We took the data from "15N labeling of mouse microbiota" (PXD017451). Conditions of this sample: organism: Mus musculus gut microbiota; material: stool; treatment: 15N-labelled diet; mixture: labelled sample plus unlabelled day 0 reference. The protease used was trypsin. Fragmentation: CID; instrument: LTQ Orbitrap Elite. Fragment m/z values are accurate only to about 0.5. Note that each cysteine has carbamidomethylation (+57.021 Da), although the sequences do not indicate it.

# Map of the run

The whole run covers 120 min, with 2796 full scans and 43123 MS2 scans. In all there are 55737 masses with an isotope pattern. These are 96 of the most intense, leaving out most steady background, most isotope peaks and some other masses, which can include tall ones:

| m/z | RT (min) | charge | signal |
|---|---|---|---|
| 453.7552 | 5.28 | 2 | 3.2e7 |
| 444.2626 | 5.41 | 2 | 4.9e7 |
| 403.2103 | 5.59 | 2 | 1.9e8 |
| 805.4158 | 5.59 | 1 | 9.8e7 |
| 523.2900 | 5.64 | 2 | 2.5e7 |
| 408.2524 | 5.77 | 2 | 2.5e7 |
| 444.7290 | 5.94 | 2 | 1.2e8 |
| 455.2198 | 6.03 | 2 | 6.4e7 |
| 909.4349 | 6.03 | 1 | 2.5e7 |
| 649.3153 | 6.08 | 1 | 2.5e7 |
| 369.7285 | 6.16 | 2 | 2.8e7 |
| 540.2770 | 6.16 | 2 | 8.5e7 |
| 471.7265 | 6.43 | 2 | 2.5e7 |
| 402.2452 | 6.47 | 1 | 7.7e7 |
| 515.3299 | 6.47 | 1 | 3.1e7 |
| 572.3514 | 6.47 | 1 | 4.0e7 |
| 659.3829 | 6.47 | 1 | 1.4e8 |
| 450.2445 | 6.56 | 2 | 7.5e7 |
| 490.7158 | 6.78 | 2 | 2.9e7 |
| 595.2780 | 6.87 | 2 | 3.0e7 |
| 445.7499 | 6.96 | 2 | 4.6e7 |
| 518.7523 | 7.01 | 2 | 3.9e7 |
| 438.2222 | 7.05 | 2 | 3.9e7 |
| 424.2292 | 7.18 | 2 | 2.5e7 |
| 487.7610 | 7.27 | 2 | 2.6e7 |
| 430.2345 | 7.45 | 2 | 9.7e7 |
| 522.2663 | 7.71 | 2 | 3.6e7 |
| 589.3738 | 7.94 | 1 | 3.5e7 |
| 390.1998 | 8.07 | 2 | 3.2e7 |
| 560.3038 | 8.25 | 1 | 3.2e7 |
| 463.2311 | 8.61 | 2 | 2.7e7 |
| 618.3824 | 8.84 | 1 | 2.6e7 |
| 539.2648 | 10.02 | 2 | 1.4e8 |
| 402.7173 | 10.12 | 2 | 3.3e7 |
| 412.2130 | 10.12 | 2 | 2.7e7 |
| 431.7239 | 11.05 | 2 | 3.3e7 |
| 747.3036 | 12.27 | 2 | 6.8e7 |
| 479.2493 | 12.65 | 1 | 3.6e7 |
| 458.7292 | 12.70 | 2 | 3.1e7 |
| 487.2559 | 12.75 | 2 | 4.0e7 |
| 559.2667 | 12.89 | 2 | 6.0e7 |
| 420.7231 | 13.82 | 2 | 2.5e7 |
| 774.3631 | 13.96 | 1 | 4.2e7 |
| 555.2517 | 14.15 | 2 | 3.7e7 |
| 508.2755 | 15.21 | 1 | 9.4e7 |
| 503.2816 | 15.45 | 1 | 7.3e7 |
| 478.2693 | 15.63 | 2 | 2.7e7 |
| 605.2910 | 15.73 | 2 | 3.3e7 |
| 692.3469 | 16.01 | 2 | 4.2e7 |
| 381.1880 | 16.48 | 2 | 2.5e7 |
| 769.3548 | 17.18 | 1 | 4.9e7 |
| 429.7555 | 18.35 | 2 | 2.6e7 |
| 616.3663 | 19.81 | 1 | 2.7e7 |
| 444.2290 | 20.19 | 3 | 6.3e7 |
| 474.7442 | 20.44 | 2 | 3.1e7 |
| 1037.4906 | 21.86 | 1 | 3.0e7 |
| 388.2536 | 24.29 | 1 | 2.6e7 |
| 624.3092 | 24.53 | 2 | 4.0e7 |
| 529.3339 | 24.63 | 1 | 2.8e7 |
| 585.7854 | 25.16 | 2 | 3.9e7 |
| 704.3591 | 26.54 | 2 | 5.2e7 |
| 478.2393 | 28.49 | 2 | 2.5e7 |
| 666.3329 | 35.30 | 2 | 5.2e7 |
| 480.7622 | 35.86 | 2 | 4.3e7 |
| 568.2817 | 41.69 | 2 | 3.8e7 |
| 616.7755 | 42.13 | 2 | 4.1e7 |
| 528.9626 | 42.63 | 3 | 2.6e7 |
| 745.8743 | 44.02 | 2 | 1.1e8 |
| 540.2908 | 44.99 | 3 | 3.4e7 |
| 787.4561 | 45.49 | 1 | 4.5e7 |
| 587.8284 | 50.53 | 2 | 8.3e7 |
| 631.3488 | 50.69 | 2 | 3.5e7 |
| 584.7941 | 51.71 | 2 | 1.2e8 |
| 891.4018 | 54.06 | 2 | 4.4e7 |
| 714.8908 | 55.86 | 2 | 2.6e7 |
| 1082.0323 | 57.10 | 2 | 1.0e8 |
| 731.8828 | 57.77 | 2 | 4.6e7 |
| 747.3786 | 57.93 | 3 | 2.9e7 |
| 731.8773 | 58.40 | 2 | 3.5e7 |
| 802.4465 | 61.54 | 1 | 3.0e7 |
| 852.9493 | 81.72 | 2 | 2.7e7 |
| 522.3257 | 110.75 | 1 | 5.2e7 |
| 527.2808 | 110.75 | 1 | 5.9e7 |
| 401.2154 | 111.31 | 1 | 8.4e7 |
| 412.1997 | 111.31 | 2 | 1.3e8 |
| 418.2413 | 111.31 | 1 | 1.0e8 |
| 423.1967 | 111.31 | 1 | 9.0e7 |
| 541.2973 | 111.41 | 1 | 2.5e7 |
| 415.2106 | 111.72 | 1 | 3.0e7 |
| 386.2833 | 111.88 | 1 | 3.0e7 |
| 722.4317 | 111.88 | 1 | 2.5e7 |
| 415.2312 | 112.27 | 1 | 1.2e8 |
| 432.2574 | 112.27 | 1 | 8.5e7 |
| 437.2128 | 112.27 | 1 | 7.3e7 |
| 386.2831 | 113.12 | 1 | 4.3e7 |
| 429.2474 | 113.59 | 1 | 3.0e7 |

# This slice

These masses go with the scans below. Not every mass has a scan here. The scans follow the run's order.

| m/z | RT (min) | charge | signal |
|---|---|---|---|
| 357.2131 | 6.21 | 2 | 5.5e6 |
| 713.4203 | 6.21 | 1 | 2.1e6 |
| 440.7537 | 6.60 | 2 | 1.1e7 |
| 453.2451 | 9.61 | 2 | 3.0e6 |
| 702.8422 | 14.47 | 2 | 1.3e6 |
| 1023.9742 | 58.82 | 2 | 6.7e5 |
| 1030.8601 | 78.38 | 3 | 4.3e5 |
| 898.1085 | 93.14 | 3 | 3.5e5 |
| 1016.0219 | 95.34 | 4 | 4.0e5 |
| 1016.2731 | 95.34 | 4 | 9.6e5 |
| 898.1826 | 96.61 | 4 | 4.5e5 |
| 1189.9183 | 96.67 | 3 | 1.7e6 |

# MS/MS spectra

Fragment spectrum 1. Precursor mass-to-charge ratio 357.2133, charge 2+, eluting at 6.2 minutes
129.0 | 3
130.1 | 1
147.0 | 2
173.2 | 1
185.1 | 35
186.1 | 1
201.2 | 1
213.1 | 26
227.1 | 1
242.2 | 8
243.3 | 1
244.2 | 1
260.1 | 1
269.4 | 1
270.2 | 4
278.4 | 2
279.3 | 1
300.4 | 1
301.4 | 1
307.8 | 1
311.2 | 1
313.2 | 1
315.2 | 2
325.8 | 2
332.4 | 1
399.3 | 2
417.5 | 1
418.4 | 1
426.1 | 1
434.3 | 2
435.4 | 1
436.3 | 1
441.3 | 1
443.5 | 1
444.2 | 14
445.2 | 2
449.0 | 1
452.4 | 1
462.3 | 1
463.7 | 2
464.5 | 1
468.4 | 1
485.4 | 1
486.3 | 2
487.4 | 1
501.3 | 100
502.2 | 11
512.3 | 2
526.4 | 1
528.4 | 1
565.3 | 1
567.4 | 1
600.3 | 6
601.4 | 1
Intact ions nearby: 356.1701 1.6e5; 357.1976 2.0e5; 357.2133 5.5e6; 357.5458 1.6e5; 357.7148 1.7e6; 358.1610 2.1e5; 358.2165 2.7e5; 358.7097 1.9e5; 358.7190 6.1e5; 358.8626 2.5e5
Top hit: LVGEPAK 98%
Labelled peaks:
- y5, 501.3
- a2, 185.1
- b2, 213.1
- y4, 444.2
- y5 isotope, 502.2
- a3, 242.2
- y6, 600.3
- b3, 270.2
- y1-H2O, 129.0
- y3, 315.2
- y4 isotope, 445.2
- y6 isotope, 601.4

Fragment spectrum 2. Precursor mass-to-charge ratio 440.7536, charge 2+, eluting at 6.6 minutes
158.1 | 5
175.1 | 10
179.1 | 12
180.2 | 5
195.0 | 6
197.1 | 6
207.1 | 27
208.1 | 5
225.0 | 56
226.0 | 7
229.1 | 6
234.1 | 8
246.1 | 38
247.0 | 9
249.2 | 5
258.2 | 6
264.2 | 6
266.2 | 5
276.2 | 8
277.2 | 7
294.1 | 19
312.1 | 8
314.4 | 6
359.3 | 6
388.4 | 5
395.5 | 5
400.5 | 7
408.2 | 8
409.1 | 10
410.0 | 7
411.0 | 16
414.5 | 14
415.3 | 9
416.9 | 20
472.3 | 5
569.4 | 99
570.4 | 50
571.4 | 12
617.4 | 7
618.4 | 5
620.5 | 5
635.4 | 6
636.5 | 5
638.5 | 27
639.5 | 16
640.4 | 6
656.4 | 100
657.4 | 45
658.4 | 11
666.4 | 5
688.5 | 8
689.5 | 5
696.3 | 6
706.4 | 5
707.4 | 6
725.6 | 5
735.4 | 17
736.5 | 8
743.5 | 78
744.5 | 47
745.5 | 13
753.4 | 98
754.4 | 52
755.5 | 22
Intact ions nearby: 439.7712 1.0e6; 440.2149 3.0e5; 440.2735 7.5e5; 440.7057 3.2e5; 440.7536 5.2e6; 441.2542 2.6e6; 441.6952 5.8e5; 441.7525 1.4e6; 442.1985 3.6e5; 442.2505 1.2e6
Top hit: HSSPLIAR 99%
Labelled peaks:
- y6, 656.4
- y5, 569.4
- y7, 743.5
- b2, 225.0
- y5 isotope, 570.4
- y7 isotope, 744.5
- y6 isotope, 657.4
- y2, 246.1
- y6-H2O, 638.5
- b2-H2O, 207.1
- b3-H2O, 294.1
- y1, 175.1
- b4, 409.1
- b3, 312.1
- b6-H2O, 617.4
- b6, 635.4
- y3, 359.3
- y2-NH3, 229.1
- a2, 197.1
- y1-NH3, 158.1
- b7, 706.4
- y4, 472.3

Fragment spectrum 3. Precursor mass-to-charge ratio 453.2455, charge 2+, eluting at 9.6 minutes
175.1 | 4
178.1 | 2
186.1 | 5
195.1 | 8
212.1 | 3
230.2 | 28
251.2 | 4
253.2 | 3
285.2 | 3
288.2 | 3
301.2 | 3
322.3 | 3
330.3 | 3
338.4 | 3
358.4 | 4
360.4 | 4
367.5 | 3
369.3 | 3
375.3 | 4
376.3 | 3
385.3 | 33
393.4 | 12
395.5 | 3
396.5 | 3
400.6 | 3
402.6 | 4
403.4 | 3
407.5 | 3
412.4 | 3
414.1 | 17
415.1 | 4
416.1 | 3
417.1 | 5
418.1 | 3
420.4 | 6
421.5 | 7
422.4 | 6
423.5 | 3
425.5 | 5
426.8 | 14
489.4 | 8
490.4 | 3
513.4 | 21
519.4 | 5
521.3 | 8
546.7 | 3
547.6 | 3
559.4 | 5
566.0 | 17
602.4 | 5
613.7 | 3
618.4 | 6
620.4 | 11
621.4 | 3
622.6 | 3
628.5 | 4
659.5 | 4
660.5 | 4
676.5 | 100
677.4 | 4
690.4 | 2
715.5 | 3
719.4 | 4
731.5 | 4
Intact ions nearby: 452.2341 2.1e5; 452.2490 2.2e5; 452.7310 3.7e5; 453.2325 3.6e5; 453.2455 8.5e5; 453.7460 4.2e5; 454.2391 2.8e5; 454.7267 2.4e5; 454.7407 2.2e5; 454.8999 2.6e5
Top hit: TQYQPLR 99%
Labelled peaks:
- y5, 676.5
- y3, 385.3
- b2, 230.2
- y4, 513.4
- b3, 393.4
- b4, 521.3
- b5, 618.4
- y5 isotope, 677.4
- b3-H2O, 375.3
- y5-NH3, 659.5
- b6, 731.5
- y1, 175.1
- b2-H2O, 212.1
- y2, 288.2

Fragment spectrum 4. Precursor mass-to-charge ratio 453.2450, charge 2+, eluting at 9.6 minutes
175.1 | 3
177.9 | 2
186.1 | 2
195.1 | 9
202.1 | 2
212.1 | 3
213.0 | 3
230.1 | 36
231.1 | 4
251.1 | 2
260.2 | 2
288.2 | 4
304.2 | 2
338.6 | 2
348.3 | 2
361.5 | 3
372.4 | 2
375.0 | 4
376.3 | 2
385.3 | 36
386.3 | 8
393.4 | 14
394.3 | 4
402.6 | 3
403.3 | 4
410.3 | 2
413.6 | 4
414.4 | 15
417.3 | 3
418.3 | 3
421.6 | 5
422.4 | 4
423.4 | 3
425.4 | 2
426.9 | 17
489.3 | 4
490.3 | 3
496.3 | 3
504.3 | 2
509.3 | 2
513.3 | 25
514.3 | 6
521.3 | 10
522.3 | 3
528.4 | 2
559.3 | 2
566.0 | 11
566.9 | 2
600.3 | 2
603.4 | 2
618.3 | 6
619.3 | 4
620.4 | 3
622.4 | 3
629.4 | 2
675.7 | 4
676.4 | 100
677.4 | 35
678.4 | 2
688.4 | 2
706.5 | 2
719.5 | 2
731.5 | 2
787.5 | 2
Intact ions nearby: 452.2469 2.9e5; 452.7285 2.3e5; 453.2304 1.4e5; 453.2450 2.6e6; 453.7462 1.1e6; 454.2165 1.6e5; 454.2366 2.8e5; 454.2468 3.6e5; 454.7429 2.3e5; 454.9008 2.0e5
The same precursor as scan 3 and at about the same time. Shared peaks include scan 3's b4, b5, b6, y1, y2, y3, y4 and y5.
Top hit: TQYQPLR 99%
Labelled peaks:
- y5, 676.4
- b2, 230.1
- y3, 385.3
- y5 isotope, 677.4
- y4, 513.3
- b3, 393.4
- b4, 521.3
- y3 isotope, 386.3
- y4 isotope, 514.3
- b5, 618.3
- y2, 288.2
- b3 isotope, 394.3
- b2-H2O, 212.1
- b4 isotope, 522.3
- y1, 175.1
- y4-NH3, 496.3
- b6, 731.5
- a2, 202.1
- b5-H2O, 600.3

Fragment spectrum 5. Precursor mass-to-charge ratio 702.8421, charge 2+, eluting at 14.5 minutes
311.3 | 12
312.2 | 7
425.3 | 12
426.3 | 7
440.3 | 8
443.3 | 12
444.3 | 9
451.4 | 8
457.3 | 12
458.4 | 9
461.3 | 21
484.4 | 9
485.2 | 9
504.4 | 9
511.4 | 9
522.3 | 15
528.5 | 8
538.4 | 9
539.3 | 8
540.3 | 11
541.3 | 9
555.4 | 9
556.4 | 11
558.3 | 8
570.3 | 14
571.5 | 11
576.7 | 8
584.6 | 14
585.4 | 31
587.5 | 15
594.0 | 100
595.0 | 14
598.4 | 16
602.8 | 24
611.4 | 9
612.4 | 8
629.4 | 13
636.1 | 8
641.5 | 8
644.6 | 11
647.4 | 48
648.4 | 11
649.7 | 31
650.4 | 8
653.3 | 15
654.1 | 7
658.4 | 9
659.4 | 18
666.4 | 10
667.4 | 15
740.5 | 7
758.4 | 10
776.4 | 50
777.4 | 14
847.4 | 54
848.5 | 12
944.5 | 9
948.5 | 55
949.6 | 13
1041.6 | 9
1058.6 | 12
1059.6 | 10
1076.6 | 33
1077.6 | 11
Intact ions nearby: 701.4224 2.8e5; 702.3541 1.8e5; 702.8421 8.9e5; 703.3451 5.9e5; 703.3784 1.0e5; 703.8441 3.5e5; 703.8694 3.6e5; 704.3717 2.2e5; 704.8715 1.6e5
Top hit: VTQQTAEWNAEK 99%
Labelled peaks:
- y10-H2O++, 594.0
- y8, 948.5
- y7, 847.4
- y6, 776.4
- y5, 647.4
- y9, 1076.6
- y10++, 602.8
- y4, 461.3
- y6 isotope, 777.4
- y8 isotope, 949.6
- b6, 629.4
- b9, 1058.6
- b3-H2O, 311.3
- y4-H2O, 443.3
- b4, 457.3
- y7 isotope, 848.5
- y5 isotope, 648.4
- y9 isotope, 1077.6
- b5-H2O, 540.3
- b7, 758.4
- b9-NH3, 1041.6
- b6-H2O, 611.4
- b8, 944.5
- b5, 558.3
- b4-NH3, 440.3
- b7-H2O, 740.5

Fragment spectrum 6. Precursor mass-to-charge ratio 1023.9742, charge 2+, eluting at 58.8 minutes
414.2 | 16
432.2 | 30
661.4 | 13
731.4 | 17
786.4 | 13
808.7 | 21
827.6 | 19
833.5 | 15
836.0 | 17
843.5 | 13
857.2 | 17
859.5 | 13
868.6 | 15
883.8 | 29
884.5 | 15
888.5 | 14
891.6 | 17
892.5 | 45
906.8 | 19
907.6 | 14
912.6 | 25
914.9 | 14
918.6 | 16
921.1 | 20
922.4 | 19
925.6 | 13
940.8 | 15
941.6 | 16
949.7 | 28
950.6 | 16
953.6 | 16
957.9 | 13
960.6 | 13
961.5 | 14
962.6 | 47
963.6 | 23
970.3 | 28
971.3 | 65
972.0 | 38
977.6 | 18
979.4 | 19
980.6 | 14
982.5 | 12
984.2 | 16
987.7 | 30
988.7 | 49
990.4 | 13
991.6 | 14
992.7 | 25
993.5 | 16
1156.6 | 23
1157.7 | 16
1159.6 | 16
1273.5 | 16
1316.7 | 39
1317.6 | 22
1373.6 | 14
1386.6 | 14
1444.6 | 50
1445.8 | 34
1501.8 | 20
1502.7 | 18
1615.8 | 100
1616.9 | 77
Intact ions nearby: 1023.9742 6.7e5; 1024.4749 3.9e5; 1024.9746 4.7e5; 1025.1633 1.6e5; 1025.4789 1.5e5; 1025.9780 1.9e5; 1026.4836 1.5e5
Top hit: IYVDAVINHMCGAGNPAGTS 99%
Labelled peaks:
- b15, 1615.8
- b15 isotope, 1616.9
- b13, 1444.6
- b17++, 892.5
- b11, 1316.7
- b13 isotope, 1445.8
- y5, 432.2
- b10, 1156.6
- b11 isotope, 1317.6
- b14, 1501.8
- b18++, 921.1
- b14 isotope, 1502.7
- y9, 731.4
- b10 isotope, 1157.7
- y12, 1159.6
- y5-H2O, 414.2
- y13, 1273.5
- b8, 888.5
- y14, 1386.6
- b12, 1373.6
- b6, 661.4

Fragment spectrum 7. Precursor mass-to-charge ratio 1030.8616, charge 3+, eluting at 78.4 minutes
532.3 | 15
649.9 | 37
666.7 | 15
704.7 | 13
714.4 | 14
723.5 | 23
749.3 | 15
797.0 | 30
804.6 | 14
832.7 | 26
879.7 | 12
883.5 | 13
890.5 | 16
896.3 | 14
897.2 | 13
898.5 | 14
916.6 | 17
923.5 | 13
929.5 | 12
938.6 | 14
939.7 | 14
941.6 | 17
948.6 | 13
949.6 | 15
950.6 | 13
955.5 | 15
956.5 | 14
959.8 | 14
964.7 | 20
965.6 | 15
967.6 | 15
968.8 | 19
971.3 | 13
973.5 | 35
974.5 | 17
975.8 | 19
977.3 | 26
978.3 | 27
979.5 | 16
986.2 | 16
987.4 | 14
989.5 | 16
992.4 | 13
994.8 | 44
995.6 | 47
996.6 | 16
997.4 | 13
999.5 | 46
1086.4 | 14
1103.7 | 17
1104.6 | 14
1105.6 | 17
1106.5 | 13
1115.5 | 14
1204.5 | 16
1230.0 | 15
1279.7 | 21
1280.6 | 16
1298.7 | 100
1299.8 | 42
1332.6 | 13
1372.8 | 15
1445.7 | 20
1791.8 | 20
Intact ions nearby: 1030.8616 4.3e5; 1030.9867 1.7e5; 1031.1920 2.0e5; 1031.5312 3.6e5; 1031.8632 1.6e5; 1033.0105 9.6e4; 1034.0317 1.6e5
Top hit: IQYGGSVNAGNAAELFAKPDIDGGLVGGASLK picked at isotope +1 80%; or anything else 20%
Labelled peaks:
- y14, 1298.7
- y14 isotope, 1299.8
- y14++, 649.9
- y11, 973.5
- b16++, 797.0
- b17++, 832.7
- b26++, 1279.7
- b15, 1445.7
- b18, 1791.8
- y11 isotope, 974.5
- b9, 890.5
- b25++, 1230.0
- y6, 532.3
- y16++, 749.3
- y11-H2O, 955.5
- b12-NH3, 1115.5
- b18++, 896.3
- y12, 1086.4
- b14, 1332.6
- y18++, 879.7

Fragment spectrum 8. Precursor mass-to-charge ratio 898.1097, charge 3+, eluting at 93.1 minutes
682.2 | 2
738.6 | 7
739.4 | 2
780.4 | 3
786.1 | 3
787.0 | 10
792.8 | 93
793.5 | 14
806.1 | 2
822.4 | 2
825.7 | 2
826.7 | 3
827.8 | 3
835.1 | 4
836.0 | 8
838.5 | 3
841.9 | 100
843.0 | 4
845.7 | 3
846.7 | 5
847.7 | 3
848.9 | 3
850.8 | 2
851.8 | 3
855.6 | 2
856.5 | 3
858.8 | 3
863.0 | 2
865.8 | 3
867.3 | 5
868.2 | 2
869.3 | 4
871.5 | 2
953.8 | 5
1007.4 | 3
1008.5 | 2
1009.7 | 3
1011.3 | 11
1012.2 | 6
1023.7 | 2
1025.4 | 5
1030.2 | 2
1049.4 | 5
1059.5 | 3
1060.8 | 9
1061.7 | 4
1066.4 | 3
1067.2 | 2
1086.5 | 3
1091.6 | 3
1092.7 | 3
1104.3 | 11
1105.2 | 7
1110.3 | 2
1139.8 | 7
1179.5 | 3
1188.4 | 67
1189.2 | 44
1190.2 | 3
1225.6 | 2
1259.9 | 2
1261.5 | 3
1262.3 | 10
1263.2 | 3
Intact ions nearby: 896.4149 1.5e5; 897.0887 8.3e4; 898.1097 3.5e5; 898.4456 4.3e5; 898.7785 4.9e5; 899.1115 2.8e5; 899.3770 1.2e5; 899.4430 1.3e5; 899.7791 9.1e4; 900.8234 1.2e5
Top hit: GLFPASVDLTTDLHSMGQFIQDGSR 99%
Labelled peaks:
- y22+++, 792.8
- y22++, 1188.4
- y18++, 1011.3
- y20++, 1104.3
- y14-H2O++ or y22-NH3+++, 787.0
- y19++, 1060.8
- y9, 1007.4
- y9 isotope, 1008.5
- y7, 822.4
- y11, 1225.6

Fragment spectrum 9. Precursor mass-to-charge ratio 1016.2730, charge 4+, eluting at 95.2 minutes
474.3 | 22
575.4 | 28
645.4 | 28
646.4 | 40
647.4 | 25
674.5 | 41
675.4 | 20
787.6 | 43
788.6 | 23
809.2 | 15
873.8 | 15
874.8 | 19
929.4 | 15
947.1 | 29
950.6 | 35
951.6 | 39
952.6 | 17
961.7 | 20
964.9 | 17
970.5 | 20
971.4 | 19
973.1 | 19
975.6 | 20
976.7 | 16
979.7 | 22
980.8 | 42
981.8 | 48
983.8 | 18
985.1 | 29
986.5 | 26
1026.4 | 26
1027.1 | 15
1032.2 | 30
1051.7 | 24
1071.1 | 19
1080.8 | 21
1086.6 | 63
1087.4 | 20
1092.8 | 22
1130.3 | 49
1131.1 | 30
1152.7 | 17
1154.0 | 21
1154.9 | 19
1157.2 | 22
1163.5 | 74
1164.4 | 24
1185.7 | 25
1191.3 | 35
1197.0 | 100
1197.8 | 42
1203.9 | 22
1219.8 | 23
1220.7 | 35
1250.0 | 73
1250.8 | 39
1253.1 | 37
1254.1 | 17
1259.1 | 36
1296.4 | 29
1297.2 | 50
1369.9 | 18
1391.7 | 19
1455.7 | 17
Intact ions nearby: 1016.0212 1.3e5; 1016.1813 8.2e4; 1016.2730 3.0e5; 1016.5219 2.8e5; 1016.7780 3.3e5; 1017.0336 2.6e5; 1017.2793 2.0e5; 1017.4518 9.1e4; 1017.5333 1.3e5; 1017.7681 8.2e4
Top hit: WLHGNEELSPESYLVFEPLKEPGEGATTYLVTSVLR picked at isotope +1 60%; or WLHGN(deam)EELSPESYLVFEPLKEPGEGATTYLVTSVLR 20%; or anything else 20%
A deamidated peptide is hard to tell from a heavier isotope of the unmodified one.
Labelled peaks for the leading candidate:
- b32+++, 1197.0
- b10, 1163.5
- b21++, 1250.0
- b30+++, 1130.3
- y7, 787.6
- y6, 674.5
- b16++, 951.6
- y8, 950.6
- b25+++, 947.1
- y5, 575.4
- b10 isotope, 1164.4
- y9, 1051.7
- y7 isotope, 788.6
- y22++, 1203.9
- y4, 474.3
- y20++, 1080.8
- y6 isotope, 675.4
- y10, 1152.7

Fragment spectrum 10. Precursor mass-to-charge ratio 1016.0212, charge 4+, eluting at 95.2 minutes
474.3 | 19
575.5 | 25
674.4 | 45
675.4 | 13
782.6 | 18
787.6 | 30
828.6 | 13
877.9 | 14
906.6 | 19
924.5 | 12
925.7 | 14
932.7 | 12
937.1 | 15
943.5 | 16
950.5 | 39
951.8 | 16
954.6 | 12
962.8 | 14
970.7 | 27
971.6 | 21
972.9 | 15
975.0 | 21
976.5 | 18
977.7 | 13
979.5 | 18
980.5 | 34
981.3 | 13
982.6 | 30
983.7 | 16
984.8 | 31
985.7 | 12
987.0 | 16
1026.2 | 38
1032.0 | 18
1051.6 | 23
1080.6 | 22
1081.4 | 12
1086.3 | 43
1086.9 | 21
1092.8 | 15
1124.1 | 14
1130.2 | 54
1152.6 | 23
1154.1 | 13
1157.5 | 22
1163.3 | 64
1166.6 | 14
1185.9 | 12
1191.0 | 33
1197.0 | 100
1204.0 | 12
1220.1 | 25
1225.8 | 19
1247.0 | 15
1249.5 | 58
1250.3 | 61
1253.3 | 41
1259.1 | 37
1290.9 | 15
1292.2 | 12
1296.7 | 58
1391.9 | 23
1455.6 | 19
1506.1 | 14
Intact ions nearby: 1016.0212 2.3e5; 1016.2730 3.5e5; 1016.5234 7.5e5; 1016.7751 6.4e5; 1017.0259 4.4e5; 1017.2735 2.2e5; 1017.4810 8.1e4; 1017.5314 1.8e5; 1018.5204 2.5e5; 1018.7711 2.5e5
Top hit: WLHGNEELSPESYLVFEPLKEPGEGATTYLVTSVLR 90%
Labelled peaks:
- b32+++, 1197.0
- b31+++ or b10, 1163.3
- b35+++, 1296.7
- b21++, 1249.5
- b30+++, 1130.2
- y6, 674.4
- y8, 950.5
- y7, 787.6
- b26+++, 970.7
- y5, 575.5
- y9, 1051.6
- y10, 1152.6
- y20++, 1080.6
- b33+++, 1225.8
- b26++, 1455.6
- y4, 474.3
- y15++, 782.6
- b8, 979.5
- b15++, 877.9
- b27++, 1506.1
- y21++, 1154.1
- b14++, 828.6
- y6 isotope, 675.4
- y22++, 1204.0

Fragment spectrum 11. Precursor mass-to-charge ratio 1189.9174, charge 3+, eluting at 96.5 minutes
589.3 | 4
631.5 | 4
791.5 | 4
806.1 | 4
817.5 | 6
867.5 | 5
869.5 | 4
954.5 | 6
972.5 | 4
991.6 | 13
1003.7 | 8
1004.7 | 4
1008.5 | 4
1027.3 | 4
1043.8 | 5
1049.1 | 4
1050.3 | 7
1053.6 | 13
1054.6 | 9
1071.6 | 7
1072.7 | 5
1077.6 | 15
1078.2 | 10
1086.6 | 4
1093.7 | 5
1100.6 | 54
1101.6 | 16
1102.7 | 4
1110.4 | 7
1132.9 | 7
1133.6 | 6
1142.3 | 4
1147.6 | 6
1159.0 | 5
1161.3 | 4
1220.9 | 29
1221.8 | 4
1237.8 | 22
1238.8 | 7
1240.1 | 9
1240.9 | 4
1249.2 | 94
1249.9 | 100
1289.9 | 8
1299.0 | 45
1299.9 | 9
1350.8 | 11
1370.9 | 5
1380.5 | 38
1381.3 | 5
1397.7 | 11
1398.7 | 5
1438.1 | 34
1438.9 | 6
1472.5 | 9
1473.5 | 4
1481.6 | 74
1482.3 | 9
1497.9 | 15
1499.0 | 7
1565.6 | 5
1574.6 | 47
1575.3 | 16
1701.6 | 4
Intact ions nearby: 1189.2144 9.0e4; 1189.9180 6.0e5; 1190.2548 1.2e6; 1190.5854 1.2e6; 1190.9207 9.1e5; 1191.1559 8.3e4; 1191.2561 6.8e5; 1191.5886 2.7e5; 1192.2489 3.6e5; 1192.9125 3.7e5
Top hit: YGTVWSDYVGGTQGDLEEIFLHPGESVIQVSGK 99%
Labelled peaks:
- y24++, 1249.2
- y28++, 1481.6
- y11, 1100.6
- y29++, 1574.6
- y25++, 1299.0
- y26++, 1380.5
- y27++, 1438.1
- y23++, 1220.9
- y12, 1237.8
- y11 isotope, 1101.6
- y20++, 1077.6
- y14, 1497.9
- y18++, 991.6
- b9-H2O, 1053.6
- y13, 1350.8
- b13-NH3, 1397.7
- y28-H2O++, 1472.5
- b9-H2O isotope, 1054.6
- y24-H2O++, 1240.1
- y10, 1003.7
- b9, 1071.6
- y12 isotope, 1238.8
- y14 isotope, 1499.0
- y8, 817.5
- b8-H2O, 954.5
- b9 isotope, 1072.7
- b13-NH3 isotope, 1398.7
- y15++, 806.1
- y19++, 1049.1
- b8, 972.5
- y6, 631.5
- b7-H2O, 791.5
- y10 isotope, 1004.7
- b5-H2O, 589.3

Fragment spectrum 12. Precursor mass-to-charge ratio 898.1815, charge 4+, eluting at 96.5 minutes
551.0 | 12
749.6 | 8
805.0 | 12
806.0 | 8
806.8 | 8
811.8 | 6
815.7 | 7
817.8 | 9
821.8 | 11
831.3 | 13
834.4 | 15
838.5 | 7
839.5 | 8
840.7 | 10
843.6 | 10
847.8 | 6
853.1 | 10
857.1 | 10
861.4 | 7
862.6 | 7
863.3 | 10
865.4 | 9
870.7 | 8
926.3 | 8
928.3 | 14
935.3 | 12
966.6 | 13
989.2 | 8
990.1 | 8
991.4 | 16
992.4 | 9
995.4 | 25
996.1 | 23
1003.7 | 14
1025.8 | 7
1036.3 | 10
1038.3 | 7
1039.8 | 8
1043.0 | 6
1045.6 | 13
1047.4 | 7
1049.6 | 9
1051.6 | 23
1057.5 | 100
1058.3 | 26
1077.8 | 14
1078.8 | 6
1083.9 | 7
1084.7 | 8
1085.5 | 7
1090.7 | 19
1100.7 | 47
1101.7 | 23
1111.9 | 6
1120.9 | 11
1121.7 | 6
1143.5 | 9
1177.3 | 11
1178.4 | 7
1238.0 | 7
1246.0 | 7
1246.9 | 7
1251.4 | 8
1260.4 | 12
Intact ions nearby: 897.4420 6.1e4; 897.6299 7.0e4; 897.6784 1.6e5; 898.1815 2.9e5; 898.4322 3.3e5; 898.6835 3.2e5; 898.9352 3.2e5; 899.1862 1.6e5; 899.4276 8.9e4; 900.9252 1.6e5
Top hit: no peptide assigned

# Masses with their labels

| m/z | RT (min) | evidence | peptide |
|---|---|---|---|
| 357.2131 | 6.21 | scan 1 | LVGEPAK |
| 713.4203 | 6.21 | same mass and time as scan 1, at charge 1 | LVGEPAK |
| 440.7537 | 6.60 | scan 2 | HSSPLIAR |
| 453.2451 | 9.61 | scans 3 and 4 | TQYQPLR |
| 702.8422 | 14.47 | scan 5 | VTQQTAEWNAEK |
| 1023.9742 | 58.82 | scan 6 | IYVDAVINHMCGAGNPAGTS |
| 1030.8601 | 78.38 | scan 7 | IQYGGSVNAGNAAELFAKPDIDGGLVGGASLK picked at isotope +1 (uncertain) |
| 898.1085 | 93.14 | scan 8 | GLFPASVDLTTDLHSMGQFIQDGSR |
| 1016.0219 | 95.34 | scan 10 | WLHGNEELSPESYLVFEPLKEPGEGATTYLVTSVLR |
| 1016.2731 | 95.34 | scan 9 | WLHGNEELSPESYLVFEPLKEPGEGATTYLVTSVLR picked at isotope +1 (uncertain) |
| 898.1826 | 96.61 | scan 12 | unlabelled |
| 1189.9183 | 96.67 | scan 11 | YGTVWSDYVGGTQGDLEEIFLHPGESVIQVSGK |